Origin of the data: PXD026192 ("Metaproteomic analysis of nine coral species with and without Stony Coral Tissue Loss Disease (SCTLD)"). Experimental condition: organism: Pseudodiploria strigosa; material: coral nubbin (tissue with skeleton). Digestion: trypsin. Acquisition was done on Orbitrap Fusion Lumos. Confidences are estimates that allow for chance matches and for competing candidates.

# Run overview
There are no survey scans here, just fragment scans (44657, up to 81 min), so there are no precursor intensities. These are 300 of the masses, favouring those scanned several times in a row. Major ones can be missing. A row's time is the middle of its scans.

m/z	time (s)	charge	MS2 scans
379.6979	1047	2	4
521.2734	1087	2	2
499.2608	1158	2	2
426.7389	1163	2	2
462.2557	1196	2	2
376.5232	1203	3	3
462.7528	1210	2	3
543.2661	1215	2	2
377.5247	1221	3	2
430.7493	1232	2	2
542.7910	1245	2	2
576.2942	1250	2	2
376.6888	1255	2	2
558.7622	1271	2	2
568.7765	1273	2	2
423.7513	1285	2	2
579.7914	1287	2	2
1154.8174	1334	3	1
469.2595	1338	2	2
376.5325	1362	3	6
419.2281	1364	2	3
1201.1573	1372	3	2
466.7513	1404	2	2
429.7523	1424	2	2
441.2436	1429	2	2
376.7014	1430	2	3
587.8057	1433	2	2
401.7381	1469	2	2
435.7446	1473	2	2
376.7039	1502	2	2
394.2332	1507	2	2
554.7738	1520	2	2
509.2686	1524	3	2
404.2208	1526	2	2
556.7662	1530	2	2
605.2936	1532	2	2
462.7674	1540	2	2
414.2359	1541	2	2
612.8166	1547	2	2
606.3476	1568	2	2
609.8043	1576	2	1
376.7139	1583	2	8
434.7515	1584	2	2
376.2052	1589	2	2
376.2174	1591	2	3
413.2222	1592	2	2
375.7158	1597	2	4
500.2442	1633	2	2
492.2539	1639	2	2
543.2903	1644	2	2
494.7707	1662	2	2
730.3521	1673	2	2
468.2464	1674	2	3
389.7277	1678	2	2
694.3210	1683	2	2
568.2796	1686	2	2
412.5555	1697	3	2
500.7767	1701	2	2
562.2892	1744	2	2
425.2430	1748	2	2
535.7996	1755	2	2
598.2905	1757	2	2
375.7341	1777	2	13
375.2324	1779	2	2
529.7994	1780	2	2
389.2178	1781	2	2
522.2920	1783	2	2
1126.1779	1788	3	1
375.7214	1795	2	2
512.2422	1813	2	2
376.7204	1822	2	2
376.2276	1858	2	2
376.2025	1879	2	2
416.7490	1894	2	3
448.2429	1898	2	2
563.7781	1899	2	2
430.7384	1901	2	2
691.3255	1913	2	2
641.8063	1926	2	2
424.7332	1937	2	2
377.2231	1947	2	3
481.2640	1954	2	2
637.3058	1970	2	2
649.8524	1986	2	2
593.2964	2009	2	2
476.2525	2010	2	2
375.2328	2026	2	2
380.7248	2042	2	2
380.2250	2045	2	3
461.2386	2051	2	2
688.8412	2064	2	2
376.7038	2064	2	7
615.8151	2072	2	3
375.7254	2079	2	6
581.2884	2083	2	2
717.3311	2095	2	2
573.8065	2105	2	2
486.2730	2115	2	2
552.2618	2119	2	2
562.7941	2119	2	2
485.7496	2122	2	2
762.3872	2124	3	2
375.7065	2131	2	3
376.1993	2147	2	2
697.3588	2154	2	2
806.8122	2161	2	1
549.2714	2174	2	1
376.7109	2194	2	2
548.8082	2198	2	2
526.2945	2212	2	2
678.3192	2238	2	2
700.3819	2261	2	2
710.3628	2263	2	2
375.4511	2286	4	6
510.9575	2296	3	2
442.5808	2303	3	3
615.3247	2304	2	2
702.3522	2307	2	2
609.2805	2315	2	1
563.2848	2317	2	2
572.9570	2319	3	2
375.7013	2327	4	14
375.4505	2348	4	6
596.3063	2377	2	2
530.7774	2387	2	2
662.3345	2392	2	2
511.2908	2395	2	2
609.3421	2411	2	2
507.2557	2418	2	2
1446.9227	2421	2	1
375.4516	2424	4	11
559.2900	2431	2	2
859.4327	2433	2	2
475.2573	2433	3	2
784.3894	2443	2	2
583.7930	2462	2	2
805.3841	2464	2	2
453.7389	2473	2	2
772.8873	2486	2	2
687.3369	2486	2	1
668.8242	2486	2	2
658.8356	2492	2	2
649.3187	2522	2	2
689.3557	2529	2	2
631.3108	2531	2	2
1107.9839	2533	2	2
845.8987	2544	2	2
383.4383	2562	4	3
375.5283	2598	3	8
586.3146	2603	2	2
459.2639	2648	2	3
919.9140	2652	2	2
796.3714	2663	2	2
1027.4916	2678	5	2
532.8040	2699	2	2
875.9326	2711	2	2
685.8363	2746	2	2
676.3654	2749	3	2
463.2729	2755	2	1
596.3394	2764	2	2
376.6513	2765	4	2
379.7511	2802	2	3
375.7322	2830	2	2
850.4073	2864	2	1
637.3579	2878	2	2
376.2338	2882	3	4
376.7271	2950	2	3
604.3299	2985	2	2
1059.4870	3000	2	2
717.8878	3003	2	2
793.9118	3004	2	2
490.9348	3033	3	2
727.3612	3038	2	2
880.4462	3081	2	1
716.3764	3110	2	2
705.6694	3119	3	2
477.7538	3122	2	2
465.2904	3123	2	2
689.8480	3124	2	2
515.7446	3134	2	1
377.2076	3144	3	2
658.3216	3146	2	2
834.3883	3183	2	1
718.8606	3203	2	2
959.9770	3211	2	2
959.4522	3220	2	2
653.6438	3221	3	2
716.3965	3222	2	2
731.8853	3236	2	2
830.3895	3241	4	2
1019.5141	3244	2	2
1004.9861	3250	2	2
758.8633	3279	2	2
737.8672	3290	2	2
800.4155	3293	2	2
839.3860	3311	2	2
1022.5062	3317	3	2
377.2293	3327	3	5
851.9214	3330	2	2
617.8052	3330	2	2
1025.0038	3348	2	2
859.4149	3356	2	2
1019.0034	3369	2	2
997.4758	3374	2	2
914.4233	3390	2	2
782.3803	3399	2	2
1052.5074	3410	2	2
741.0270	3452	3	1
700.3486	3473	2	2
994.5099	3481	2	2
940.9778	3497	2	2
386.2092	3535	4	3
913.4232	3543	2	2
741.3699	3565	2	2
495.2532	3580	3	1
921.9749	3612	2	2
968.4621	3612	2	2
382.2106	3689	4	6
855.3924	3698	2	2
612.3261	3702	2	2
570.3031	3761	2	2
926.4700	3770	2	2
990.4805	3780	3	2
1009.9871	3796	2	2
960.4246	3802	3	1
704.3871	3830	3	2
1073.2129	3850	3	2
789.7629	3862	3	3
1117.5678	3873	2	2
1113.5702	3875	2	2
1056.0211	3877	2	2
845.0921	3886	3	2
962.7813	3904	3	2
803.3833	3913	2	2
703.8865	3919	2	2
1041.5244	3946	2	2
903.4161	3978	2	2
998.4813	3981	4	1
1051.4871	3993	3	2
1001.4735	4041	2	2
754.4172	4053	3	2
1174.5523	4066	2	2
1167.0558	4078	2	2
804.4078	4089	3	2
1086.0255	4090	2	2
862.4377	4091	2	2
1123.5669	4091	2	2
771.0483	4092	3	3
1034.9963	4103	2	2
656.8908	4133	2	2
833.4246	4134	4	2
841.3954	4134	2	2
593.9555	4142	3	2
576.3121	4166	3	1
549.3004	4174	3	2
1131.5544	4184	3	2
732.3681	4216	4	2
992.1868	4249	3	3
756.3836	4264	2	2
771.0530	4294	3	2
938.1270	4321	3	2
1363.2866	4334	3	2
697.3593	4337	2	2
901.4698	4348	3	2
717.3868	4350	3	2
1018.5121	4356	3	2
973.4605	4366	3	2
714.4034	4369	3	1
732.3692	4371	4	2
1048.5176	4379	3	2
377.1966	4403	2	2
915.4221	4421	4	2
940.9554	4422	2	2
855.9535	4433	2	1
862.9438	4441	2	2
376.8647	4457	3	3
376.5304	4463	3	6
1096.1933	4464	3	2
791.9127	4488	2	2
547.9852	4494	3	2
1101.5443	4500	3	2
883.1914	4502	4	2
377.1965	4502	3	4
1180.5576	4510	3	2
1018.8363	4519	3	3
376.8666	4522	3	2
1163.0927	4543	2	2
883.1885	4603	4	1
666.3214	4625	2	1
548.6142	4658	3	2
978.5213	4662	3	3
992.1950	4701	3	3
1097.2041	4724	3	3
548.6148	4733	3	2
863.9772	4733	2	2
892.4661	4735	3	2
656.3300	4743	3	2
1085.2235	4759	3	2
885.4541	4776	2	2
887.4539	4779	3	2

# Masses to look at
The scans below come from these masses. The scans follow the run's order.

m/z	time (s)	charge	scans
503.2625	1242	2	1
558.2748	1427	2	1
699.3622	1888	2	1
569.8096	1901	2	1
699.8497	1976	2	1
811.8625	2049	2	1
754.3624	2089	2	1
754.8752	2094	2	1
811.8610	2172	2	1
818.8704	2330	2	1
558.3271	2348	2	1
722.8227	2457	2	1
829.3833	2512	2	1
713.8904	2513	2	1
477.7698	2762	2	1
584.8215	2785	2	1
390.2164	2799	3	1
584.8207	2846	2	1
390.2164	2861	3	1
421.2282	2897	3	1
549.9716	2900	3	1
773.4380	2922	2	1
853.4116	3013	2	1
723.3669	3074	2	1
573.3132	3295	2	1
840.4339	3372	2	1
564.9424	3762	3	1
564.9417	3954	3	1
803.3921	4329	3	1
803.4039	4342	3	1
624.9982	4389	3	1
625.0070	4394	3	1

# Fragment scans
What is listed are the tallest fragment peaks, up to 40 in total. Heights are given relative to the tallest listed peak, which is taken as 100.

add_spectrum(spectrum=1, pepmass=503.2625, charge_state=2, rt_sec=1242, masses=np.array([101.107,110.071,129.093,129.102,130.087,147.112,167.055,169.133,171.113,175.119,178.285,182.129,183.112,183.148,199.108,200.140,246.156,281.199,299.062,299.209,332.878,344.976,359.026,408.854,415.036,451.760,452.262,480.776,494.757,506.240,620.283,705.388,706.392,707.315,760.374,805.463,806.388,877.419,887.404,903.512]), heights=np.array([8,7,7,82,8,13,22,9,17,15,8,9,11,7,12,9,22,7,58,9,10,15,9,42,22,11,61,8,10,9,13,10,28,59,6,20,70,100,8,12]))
Peak identities: 175.12 y1, 246.16 y2, 506.24 y4, 620.28 y5, 707.32 y6, 806.39 y7, 877.42 y8, 200.14 b2, 299.21 b3, 760.37 b7, 182.13 b2-H2O, 183.11 b2-NH3, 281.20 b3-H2O, 101.11 a1, 171.11 int. AV
Possible sequences: {"KAVSNMEAR": 0.99}

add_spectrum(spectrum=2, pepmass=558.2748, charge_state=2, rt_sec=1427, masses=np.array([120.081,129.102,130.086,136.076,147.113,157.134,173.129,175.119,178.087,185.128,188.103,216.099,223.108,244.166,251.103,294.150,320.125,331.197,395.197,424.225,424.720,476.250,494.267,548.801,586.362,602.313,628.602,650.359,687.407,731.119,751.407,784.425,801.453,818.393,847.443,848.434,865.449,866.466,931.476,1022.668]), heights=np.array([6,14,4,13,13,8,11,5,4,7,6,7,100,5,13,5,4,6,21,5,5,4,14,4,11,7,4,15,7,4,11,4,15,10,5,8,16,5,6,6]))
Peak identities: 147.11 y1, 294.15 y2, 395.20 y3, 494.27 y4, 650.36 y6, 751.41 y7, 865.45 y8, 251.10 b2, 129.10 y1-H2O, 130.09 y1-NH3, 331.20 y3-CH4SO, 586.36 y6-CH4SO, 687.41 y7-CH4SO, 801.45 y8-CH4SO, 847.44 y8-H2O, 424.23 y8-H2O^2, 424.72 y8-NH3^2, 223.11 a2, 188.10 int. NT-CO, 216.10 int. NT, 136.08 immonium Y
Possible sequences: {"SYNTGVVTM[Oxidation]K": 0.99}

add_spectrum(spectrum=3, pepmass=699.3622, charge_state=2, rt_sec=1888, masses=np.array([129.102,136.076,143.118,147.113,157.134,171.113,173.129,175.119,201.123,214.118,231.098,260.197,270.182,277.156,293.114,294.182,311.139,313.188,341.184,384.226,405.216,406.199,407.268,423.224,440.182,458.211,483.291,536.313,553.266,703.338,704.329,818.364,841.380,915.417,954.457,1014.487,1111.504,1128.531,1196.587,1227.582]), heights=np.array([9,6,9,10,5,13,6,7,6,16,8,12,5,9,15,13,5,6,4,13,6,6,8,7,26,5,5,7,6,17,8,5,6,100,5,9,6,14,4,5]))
Peak identities: 175.12 y1, 703.34 y6, 818.36 y7, 915.42 y8, 458.21 y8^2, 1014.49 y9, 1128.53 y10, 1227.58 y11, 171.11 b2, 270.18 b3, 384.23 b4, 483.29 b5, 1111.50 y10-NH3, 143.12 a2, 214.12 int. VN, 313.19 int. VVN
Possible sequences: {"AVVNVPDTNSPER": 0.90}

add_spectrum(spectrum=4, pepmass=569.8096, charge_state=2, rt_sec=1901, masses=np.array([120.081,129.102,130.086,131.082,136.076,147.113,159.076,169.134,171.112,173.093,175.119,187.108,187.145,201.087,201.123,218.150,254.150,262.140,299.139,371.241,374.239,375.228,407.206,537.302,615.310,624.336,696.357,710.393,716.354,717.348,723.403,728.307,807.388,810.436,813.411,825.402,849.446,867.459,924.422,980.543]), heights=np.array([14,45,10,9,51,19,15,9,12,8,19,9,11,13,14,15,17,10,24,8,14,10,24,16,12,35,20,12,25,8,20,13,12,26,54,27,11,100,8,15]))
Peak identities: none made
Possible sequences: no reliable match

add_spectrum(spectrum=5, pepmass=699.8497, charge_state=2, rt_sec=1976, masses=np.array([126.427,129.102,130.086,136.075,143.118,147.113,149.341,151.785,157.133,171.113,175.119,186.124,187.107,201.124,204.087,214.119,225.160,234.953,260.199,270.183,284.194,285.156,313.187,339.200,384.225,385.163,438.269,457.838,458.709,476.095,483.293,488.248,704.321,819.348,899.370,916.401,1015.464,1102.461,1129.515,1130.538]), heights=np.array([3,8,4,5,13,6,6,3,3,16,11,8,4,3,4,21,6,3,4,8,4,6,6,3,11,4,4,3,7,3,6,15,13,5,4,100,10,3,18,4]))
Compared with scan 3, this peptide measures about 0.97 Da heavier. Shared peaks include scan 3's b2, b3, b4, b5 and y1. Moved by the same mass, divided by the ion's charge: that scan's y6 to 704.32, y7 to 819.35, y8 to 916.40, y8^2 to 458.71, y9 to 1015.46.
Peak identities: 175.12 y1, 488.25 y4, 704.32 y6, 819.35 y7, 916.40 y8, 458.71 y8^2, 1015.46 y9, 1129.52 y10, 171.11 b2, 270.18 b3, 384.23 b4, 483.29 b5, 899.37 y8-NH3, 143.12 a2, 186.12 int. VN-CO, 214.12 int. VN, 313.19 int. VVN
Possible sequences: {"AVVNVPDTN[Deamidated]SPER": 0.98}

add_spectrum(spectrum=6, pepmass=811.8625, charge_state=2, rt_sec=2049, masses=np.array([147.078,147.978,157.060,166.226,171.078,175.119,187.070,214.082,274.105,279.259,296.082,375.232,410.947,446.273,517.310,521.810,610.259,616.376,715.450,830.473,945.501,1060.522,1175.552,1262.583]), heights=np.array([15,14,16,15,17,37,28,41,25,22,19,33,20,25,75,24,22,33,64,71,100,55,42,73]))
Peak identities: 175.12 y1, 375.23 y3, 446.27 y4, 517.31 y5, 616.38 y6, 715.45 y7, 830.47 y8, 945.50 y9, 1060.52 y10, 1175.55 y11, 1262.58 y12, 157.06 b2-H2O, 214.08 b3-H2O, 147.08 a2, 187.07 int. GE, 274.11 int. SGE
Possible sequences: {"SSGESDDDDVVAASIR": 0.99}

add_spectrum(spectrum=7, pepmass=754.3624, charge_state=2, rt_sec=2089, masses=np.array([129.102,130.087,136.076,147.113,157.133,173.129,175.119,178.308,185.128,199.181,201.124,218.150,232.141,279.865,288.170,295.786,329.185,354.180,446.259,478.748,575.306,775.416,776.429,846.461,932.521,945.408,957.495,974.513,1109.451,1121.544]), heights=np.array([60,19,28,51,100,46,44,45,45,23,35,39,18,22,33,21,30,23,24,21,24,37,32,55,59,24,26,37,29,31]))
Peak identities: 147.11 y1, 218.15 y2, 446.26 y4, 575.31 y5, 775.42 y7, 846.46 y8, 974.51 y9, 1121.54 y10, 185.13 b2, 129.10 y1-H2O, 130.09 y1-NH3, 201.12 y2-NH3, 329.19 y3-H2O, 957.50 y9-NH3, 478.75 y9-H2O^2, 157.13 a2
Possible sequences: {"AIDSM[Oxidation]QASLEVEAK": 0.55, "ALDSM[Oxidation]QASLEVEAK": 0.35}
I/L variants: identical fragment masses.

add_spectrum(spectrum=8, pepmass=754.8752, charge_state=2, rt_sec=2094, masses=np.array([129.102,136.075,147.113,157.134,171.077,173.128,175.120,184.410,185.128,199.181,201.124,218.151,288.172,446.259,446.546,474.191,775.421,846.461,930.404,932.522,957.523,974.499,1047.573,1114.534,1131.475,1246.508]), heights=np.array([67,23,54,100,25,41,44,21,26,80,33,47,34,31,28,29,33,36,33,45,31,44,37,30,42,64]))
Peak identities: 147.11 y1, 218.15 y2, 446.26 y4, 775.42 y7, 846.46 y8, 974.50 y9, 185.13 b2, 129.10 y1-H2O, 201.12 y2-NH3, 157.13 a2
Possible sequences: {"AIDSM[Oxidation]QASLEVEAK as its M+1 isotope": 0.60, "ALDSM[Oxidation]QASLEVEAK as its M+1 isotope": 0.40}
I/L variants: identical fragment masses.

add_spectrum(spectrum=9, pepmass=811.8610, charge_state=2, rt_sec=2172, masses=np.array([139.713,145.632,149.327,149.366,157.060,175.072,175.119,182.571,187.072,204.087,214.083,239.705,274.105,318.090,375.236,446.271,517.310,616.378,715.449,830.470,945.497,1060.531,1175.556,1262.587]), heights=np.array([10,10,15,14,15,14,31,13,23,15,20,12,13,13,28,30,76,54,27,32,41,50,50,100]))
The same precursor as scan 6, but 2 min later. The peaks in common include that scan's y5, y6, y7, y8, y9, y10, y11 and y12.
Peak identities: 175.12 y1, 375.24 y3, 446.27 y4, 517.31 y5, 616.38 y6, 715.45 y7, 830.47 y8, 945.50 y9, 1060.53 y10, 1175.56 y11, 1262.59 y12, 175.07 b2, 157.06 b2-H2O, 214.08 b3-H2O, 187.07 int. GE, 274.11 int. SGE
Possible sequences: {"SSGESDDDDVVAASIR": 0.99}

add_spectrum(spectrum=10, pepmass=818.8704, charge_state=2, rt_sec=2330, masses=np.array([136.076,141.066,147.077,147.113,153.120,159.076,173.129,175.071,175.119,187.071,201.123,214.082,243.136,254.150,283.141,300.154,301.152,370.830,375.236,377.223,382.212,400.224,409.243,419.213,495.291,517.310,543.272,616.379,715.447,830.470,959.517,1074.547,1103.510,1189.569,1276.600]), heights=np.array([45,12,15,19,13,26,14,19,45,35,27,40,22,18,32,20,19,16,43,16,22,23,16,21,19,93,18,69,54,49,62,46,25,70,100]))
Peak identities: none made
Possible sequences: no confident match

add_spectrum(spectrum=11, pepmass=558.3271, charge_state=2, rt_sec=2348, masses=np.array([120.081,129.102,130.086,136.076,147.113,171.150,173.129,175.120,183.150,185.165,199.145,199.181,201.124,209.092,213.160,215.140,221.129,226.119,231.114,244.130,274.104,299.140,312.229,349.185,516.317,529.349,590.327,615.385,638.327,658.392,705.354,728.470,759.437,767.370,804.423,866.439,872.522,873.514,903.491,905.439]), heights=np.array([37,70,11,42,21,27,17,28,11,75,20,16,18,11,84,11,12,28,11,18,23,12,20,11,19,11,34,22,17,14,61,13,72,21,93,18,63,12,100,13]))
Peak identities: 175.12 y1, 349.19 y3, 590.33 y5, 705.35 y6, 804.42 y7, 903.49 y8, 213.16 b2, 312.23 b3, 185.17 a2, 171.15 int. VV-CO, 173.13 int. LS-CO, 199.15 int. VV, 201.12 int. LS
Possible sequences: {"VLVVDQLSSR": 0.99}

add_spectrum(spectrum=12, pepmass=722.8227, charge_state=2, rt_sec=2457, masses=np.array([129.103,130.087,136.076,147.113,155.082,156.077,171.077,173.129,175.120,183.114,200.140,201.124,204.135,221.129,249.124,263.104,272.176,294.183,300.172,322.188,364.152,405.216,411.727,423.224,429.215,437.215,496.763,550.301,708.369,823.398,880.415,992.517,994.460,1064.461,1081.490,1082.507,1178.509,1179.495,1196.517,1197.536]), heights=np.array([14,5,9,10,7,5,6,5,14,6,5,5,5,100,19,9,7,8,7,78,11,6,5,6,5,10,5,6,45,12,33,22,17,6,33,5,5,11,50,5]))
Peak identities: none made
Possible sequences: no peptide assigned

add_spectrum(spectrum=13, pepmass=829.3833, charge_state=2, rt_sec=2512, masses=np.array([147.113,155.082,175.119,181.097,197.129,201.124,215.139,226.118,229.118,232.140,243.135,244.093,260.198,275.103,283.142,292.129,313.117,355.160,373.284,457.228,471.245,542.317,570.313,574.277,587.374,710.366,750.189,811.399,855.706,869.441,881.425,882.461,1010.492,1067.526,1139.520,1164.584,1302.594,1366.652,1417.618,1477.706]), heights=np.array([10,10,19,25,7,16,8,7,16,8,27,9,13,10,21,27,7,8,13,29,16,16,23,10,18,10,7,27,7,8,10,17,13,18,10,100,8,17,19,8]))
Peak identities: 175.12 y1, 232.14 y2, 710.37 y6, 811.40 y7, 882.46 y8, 1010.49 y9, 1067.53 y10, 1164.58 y11, 1366.65 y13, 292.13 b2, 574.28 y11-NH3^2, 275.10 b2-NH3, 155.08 int. PG, 283.14 int. PGQ
Possible sequences: {"YQSDPGQATAYMLGR": 0.90}

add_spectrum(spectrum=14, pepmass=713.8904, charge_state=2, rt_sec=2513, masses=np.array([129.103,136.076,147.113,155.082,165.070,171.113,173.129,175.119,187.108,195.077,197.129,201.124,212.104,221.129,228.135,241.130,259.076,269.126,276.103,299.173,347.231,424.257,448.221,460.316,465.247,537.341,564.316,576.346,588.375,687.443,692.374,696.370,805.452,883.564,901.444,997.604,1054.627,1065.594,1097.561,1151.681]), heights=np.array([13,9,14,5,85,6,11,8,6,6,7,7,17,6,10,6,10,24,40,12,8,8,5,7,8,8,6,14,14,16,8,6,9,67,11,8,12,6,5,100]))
Peak identities: 147.11 y1, 347.23 y3, 460.32 y4, 588.38 y5, 687.44 y6, 883.56 y8, 997.60 y9, 1054.63 y10, 1151.68 y11, 576.35 y11^2, 276.10 b2, 129.10 y1-H2O, 212.10 b2-CH4SO, 259.08 b2-NH3, 155.08 int. PG, 173.13 int. LS-CO, 197.13 int. PV, 201.12 int. LS, 228.14 int. VQ, 269.13 int. PGN, 424.26 int. PVVQ, 465.25 int. PGNPV, 537.34 int. PVVQL, 564.32 int. PGNPVV
Possible sequences: {"M[Oxidation]QPGNPVVQLSLK": 0.99}

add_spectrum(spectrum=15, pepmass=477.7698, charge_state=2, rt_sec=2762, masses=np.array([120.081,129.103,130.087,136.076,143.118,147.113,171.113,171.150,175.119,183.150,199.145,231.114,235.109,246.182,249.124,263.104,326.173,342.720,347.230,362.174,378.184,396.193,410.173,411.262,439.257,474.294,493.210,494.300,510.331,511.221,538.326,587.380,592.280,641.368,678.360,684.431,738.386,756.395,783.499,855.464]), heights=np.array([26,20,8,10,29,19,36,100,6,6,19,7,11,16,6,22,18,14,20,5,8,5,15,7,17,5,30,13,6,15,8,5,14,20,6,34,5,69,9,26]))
Peak identities: 147.11 y1, 246.18 y2, 347.23 y3, 494.30 y4, 641.37 y5, 756.40 y6, 855.46 y7, 199.15 b2, 129.10 y1-H2O, 130.09 y1-NH3, 738.39 y6-H2O, 171.15 a2, 231.11 int. FT-H2O, 235.11 int. DF-CO, 249.12 int. FT, 263.10 int. DF, 362.17 int. VDF, 378.18 int. FFT-H2O, 396.19 int. FFT, 410.17 int. DFF, 511.22 int. DFFT, 120.08 immonium F
Possible sequences: {"VVDFFTVK": 0.99}

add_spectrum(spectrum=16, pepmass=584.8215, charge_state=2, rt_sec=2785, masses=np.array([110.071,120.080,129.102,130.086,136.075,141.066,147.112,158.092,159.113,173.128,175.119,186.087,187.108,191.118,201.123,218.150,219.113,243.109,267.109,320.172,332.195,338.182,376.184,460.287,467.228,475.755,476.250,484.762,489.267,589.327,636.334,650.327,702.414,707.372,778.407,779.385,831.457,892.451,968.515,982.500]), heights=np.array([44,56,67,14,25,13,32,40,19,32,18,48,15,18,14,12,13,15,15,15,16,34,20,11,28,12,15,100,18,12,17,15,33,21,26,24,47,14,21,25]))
Peak identities: 147.11 y1, 218.15 y2, 332.20 y3, 460.29 y4, 589.33 y5, 702.41 y6, 831.46 y7, 968.52 y8, 484.76 y8^2, 201.12 b2, 338.18 b3, 467.23 b4, 476.25 b8^2, 129.10 y1-H2O, 130.09 y1-NH3, 475.76 y8-H2O^2, 320.17 b3-H2O, 173.13 a2, 158.09 int. NA-CO, 186.09 int. NA, 267.11 int. HE, 110.07 immonium H
Possible sequences: {"SLHEIEKNAK": 0.99}

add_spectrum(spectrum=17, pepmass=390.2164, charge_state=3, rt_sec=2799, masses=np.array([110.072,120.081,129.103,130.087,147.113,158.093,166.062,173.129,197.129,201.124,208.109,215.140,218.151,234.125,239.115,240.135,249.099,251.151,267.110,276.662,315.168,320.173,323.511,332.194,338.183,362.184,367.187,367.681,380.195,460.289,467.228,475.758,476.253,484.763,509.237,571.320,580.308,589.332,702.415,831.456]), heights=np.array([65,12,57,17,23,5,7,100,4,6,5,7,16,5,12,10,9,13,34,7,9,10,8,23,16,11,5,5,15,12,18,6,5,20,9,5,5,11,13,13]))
Same neutral mass as scan 16, at another charge and at about the same time. The peaks in common include scan 16's y1, y2, y3, y4, y5, y6, y7 and y8^2.
Peak identities: 147.11 y1, 218.15 y2, 332.19 y3, 460.29 y4, 589.33 y5, 702.42 y6, 831.46 y7, 484.76 y8^2, 323.51 y8^3, 201.12 b2, 338.18 b3, 467.23 b4, 580.31 b5, 476.25 b8^2, 129.10 y1-H2O, 130.09 y1-NH3, 315.17 y3-NH3, 571.32 y5-H2O, 475.76 y8-H2O^2, 320.17 b3-H2O, 173.13 a2, 239.12 int. HE-CO, 249.10 int. HE-H2O, 251.15 int. LH, 267.11 int. HE, 362.18 int. LHE-H2O, 380.20 int. LHE, 509.24 int. HEIE, 110.07 immonium H
Possible sequences: {"SLHEIEKNAK": 0.99}

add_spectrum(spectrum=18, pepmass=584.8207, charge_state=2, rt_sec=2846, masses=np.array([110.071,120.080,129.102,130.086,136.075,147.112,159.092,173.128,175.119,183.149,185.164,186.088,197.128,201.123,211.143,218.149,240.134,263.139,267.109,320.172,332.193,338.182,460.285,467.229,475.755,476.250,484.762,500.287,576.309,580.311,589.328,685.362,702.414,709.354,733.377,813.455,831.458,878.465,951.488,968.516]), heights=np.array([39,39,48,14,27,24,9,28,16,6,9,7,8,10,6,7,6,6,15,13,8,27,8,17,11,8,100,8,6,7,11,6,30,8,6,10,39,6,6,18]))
The same neutral mass as scan 17, in a different charge state. Recurring here: scan 17's y1, y2, y3, y4, y5, y6, y7 and y8^2.
Peak identities: 147.11 y1, 218.15 y2, 332.19 y3, 460.29 y4, 589.33 y5, 702.41 y6, 831.46 y7, 968.52 y8, 484.76 y8^2, 201.12 b2, 338.18 b3, 467.23 b4, 580.31 b5, 709.35 b6, 951.49 b8, 476.25 b8^2, 129.10 y1-H2O, 130.09 y1-NH3, 813.46 y7-H2O, 475.76 y8-H2O^2, 320.17 b3-H2O, 173.13 a2, 576.31 precursor-NH3^2, 186.09 int. NA, 267.11 int. HE, 110.07 immonium H
Possible sequences: {"SLHEIEKNAK": 0.99}

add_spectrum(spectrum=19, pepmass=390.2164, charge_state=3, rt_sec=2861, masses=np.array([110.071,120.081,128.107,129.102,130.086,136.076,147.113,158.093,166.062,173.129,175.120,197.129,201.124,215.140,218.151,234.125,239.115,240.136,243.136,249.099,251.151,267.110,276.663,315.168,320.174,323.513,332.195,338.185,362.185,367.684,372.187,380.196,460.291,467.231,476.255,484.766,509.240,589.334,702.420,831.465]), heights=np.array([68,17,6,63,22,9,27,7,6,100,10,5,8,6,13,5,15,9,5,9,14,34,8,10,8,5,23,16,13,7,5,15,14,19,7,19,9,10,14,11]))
Same precursor as scan 17. The peaks in common include scan 17's y2, y3, y4, y5, y6, y7, y8^2 and y8^3.
Peak identities: 147.11 y1, 218.15 y2, 332.20 y3, 460.29 y4, 589.33 y5, 702.42 y6, 831.47 y7, 484.77 y8^2, 323.51 y8^3, 201.12 b2, 338.19 b3, 467.23 b4, 476.26 b8^2, 129.10 y1-H2O, 130.09 y1-NH3, 315.17 y3-NH3, 320.17 b3-H2O, 173.13 a2, 215.14 int. EI-CO, 239.12 int. HE-CO, 243.14 int. EI, 249.10 int. HE-H2O, 251.15 int. LH, 267.11 int. HE, 362.19 int. LHE-H2O, 380.20 int. LHE, 509.24 int. HEIE, 110.07 immonium H
Possible sequences: {"SLHEIEKNAK": 0.99}

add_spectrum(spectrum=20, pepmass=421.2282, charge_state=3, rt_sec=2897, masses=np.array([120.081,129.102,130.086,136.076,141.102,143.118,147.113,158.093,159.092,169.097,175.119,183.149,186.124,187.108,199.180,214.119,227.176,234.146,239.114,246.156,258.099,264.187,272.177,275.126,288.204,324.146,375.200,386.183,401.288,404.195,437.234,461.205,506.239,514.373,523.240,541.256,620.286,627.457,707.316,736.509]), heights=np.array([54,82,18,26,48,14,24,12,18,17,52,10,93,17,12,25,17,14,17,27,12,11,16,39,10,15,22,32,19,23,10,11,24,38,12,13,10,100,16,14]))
Relative to scan 1, the neutral mass is about 256.15 Da heavier. The peaks in common include scan 1's y1, y2, y4, y5 and y6.
Peak identities: 175.12 y1, 246.16 y2, 375.20 y3, 506.24 y4, 620.29 y5, 707.32 y6, 158.09 y1-NH3, 120.08 b3-H2O^2
Possible sequences: {"AGKKAVSNMEAR": 0.99}

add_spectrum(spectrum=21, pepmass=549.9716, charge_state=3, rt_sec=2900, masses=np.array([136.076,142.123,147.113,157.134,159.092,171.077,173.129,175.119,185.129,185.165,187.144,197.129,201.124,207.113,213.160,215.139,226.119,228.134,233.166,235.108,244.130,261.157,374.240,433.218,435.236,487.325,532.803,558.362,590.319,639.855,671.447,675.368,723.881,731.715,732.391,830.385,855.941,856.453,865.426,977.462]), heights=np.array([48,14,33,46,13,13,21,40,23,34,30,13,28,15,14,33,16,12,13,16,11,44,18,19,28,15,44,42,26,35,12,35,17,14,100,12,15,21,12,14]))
Peak identities: 175.12 y1, 532.80 y8^2, 590.32 y9^2, 639.86 y10^2, 675.37 y11^2, 732.39 y12^2, 185.13 b2, 723.88 y12-NH3^2, 157.13 a2, 228.13 int. IN, 136.08 immonium Y
Possible sequences: {"AINAVDYKPTRPFR": 0.90}

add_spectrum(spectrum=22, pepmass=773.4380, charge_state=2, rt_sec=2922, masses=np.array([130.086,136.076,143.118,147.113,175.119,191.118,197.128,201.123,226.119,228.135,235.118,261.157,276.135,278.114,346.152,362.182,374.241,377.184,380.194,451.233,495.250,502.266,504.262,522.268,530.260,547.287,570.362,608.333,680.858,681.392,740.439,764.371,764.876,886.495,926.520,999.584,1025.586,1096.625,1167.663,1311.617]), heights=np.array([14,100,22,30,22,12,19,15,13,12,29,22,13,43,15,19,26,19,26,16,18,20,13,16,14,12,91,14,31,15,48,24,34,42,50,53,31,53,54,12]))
Peak identities: 147.11 y1, 261.16 y2, 374.24 y3, 570.36 y5, 886.50 y8, 999.58 y9, 547.29 b5, 130.09 y1-NH3, 681.39 y6-NH3, 530.26 b5-NH3, 143.12 a2, 377.18 int. YNV, 136.08 immonium Y
Possible sequences: {"GLYNVLSTQPVLNK": 0.90}

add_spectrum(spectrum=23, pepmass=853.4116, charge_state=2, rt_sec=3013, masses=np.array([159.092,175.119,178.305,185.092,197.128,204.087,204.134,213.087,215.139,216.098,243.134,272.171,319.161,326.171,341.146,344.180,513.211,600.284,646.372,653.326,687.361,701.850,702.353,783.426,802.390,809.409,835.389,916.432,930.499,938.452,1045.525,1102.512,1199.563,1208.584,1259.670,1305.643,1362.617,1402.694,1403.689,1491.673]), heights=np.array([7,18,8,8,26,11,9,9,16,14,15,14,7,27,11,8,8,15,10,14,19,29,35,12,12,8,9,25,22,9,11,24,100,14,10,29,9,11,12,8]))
Peak identities: none made
Possible sequences: unknown

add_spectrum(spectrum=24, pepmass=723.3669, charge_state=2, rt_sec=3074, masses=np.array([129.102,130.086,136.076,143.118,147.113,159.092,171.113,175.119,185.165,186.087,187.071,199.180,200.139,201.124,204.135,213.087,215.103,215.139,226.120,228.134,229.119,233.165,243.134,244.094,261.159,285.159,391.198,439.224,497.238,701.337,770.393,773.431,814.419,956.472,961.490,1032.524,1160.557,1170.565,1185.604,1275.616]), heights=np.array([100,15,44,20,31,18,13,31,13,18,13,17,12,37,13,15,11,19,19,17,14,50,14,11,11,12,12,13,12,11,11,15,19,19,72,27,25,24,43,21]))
Peak identities: 175.12 y1, 961.49 y8, 1032.52 y9, 1275.62 y12, 171.11 b2, 228.13 b3, 285.16 b4, 143.12 a2, 200.14 a3, 244.09 int. GGE, 159.09 immonium W
Possible sequences: {"GIGGEAPAWVAFDR": 0.80}

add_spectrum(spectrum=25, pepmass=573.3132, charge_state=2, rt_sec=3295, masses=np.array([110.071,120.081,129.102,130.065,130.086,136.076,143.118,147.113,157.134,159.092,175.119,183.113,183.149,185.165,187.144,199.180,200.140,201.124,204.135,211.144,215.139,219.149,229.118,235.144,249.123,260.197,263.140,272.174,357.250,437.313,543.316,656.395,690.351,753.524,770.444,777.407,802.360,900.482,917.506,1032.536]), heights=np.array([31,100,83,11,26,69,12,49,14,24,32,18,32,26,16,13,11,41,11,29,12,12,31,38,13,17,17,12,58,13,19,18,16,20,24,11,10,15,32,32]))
Peak identities: 147.11 y1, 260.20 y2, 357.25 y3, 543.32 y5, 656.40 y6, 770.44 y7, 917.51 y8, 1032.54 y9, 229.12 b2, 129.10 y1-H2O, 130.09 y1-NH3, 900.48 y8-NH3, 201.12 a2, 183.15 int. PL-CO, 211.14 int. PL, 120.08 immonium F
Possible sequences: {"LDFNLADPLK": 0.99}

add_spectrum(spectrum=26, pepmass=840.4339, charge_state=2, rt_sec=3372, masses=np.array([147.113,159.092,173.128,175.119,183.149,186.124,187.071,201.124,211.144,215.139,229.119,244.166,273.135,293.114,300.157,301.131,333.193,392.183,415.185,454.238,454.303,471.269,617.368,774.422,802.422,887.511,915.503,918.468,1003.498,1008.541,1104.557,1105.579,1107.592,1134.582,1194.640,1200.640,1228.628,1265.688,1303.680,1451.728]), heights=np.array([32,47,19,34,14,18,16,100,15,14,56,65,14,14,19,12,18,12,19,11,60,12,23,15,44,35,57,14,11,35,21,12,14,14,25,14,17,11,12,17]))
Peak identities: 147.11 y1, 244.17 y2, 454.30 y4, 617.37 y5, 1008.54 y8, 1194.64 y10, 1265.69 y11, 1451.73 y13, 229.12 b2, 300.16 b3, 415.19 b4, 201.12 a2, 183.15 int. PL-CO, 187.07 int. AD, 211.14 int. PL, 293.11 int. YE, 392.18 int. VYE
Possible sequences: {"DIADASVYEVYPLPK": 0.99}

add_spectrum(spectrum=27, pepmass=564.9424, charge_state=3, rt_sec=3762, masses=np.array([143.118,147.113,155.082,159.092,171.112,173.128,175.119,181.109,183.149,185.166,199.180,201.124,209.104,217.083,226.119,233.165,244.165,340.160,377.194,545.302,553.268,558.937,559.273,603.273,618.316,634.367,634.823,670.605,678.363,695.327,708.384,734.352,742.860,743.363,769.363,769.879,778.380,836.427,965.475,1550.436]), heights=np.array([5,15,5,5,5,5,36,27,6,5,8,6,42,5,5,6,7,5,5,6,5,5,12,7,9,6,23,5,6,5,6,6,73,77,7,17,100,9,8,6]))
Peak identities: 175.12 y1, 545.30 y5, 836.43 y7, 965.48 y8, 634.82 y10^2, 742.86 y12^2, 778.38 y13^2, 209.10 b2, 603.27 b10^2, 695.33 b12^2, 734.35 y12-NH3^2, 181.11 a2, 558.94 precursor-H2O^3, 143.12 int. GI-CO, 171.11 int. GI, 217.08 int. SE, 743.36 y12^2 isotope
Possible sequences: {"HASEFREQYGIAER": 0.99}

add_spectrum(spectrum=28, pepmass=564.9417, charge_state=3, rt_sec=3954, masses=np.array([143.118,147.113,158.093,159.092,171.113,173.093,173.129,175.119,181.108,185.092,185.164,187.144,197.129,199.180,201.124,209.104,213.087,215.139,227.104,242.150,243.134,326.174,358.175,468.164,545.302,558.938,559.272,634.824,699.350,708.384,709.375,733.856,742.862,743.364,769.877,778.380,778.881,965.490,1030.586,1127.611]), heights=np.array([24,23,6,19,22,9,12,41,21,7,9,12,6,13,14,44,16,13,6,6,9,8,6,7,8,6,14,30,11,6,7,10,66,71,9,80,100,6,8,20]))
Same precursor as scan 27, but 3 min later. The peaks in common include that scan's b2, y1, y5, y10^2, y12^2 and y13^2.
Peak identities: 175.12 y1, 545.30 y5, 634.82 y10^2, 699.35 y11^2, 742.86 y12^2, 778.38 y13^2, 209.10 b2, 158.09 y1-NH3, 358.18 y3-NH3, 733.86 y12-H2O^2, 181.11 a2, 558.94 precursor-H2O^3, 143.12 int. GI-CO, 171.11 int. GI, 242.15 int. GIA, 743.36 y12^2 isotope, 778.88 y13^2 isotope
Possible sequences: {"HASEFREQYGIAER": 0.90}

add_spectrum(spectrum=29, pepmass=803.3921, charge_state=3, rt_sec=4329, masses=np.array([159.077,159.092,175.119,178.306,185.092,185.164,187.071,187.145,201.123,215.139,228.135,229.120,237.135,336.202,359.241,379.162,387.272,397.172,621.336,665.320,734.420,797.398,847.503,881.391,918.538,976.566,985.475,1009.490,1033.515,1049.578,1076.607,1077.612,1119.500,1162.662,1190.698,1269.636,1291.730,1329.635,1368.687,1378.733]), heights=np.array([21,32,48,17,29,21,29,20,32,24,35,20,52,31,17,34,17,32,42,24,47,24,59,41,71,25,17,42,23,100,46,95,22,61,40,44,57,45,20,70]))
Peak identities: 881.39 y7, 1009.49 y8, 797.40 y14^2, 187.07 b2, 397.17 y6-NH3^2, 159.08 a2
Possible sequences: {"GEEELEKLEATAVKAEEEFEK": 0.60}

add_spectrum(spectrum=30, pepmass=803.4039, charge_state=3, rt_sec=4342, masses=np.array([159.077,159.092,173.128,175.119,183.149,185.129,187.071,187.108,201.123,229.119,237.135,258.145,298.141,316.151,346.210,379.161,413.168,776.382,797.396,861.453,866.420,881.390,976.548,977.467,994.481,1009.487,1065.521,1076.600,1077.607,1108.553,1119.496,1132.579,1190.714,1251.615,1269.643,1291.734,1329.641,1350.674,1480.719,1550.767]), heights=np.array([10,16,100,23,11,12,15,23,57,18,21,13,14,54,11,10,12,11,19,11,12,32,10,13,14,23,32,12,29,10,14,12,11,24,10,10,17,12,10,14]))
Peak identities: 881.39 y7, 1009.49 y8, 1108.55 y9, 1480.72 y13, 861.45 y15^2, 187.07 b2, 258.15 y2-H2O, 159.08 a2
Possible sequences: {"GEEELEKLEATAVKAEEEFEK": 0.90}

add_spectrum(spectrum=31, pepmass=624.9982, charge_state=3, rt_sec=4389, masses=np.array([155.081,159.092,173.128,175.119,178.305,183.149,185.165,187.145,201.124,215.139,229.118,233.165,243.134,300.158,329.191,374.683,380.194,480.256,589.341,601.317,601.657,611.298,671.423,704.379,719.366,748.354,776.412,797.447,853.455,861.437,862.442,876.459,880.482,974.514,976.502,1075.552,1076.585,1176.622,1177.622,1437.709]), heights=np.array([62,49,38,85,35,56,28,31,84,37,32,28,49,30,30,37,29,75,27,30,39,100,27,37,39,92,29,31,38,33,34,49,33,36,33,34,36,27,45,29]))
Peak identities: 175.12 y1, 480.26 y4, 611.30 y5, 748.35 y6, 374.68 y6^2, 861.44 y7, 974.51 y8, 1075.55 y9, 1176.62 y10, 1437.71 y12, 719.37 y12^2, 601.32 y16^3, 601.66 y16^3 isotope, 862.44 y7 isotope
Possible sequences: {"APGPINFTTLLHMFASR": 0.99}

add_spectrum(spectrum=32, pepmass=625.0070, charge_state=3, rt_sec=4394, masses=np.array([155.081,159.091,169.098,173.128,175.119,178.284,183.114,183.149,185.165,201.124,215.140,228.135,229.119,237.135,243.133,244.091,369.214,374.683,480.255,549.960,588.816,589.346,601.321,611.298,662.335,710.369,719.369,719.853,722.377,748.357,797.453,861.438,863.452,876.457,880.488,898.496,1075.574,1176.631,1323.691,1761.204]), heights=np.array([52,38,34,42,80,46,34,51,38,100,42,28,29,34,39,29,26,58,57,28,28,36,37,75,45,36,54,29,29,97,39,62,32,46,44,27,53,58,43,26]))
The same precursor as scan 31 and at about the same time. Shared peaks include that scan's y5, y6, y6^2, y7, y9, y10, y12^2 and y16^3.
Peak identities: 175.12 y1, 480.26 y4, 611.30 y5, 748.36 y6, 374.68 y6^2, 861.44 y7, 1075.57 y9, 1176.63 y10, 588.82 y10^2, 1323.69 y11, 719.37 y12^2, 549.96 y14^3, 601.32 y16^3, 169.10 b2, 710.37 y12-H2O^2, 155.08 int. PG, 215.14 int. TL, 228.14 int. IN
Possible sequences: {"APGPINFTTLLHMFASR": 0.90}

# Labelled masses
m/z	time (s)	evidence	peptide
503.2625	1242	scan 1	KAVSNMEAR
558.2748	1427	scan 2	SYNTGVVTM[Oxidation]K
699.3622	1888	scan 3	AVVNVPDTNSPER
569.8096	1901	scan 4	unassigned
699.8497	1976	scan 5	AVVNVPDTN[Deamidated]SPER
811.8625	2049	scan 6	SSGESDDDDVVAASIR
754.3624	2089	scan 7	AIDSM[Oxidation]QASLEVEAK (I or L uncertain)
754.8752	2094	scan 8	AIDSM[Oxidation]QASLEVEAK as its M+1 isotope (I or L uncertain)
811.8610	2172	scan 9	SSGESDDDDVVAASIR
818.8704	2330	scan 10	unassigned
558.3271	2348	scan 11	VLVVDQLSSR
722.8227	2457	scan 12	unassigned
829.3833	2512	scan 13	YQSDPGQATAYMLGR
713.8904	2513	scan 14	M[Oxidation]QPGNPVVQLSLK
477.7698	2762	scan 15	VVDFFTVK
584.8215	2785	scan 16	SLHEIEKNAK
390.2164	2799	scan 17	SLHEIEKNAK
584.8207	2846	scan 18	SLHEIEKNAK
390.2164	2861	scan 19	SLHEIEKNAK
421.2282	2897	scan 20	AGKKAVSNMEAR
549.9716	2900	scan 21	AINAVDYKPTRPFR
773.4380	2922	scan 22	GLYNVLSTQPVLNK
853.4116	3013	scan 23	unassigned
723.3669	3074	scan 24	GIGGEAPAWVAFDR (uncertain)
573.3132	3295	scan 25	LDFNLADPLK
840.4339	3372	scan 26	DIADASVYEVYPLPK
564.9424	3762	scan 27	HASEFREQYGIAER
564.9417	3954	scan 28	HASEFREQYGIAER
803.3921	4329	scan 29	GEEELEKLEATAVKAEEEFEK (uncertain)
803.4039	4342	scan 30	GEEELEKLEATAVKAEEEFEK
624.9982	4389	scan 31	APGPINFTTLLHMFASR
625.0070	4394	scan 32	APGPINFTTLLHMFASR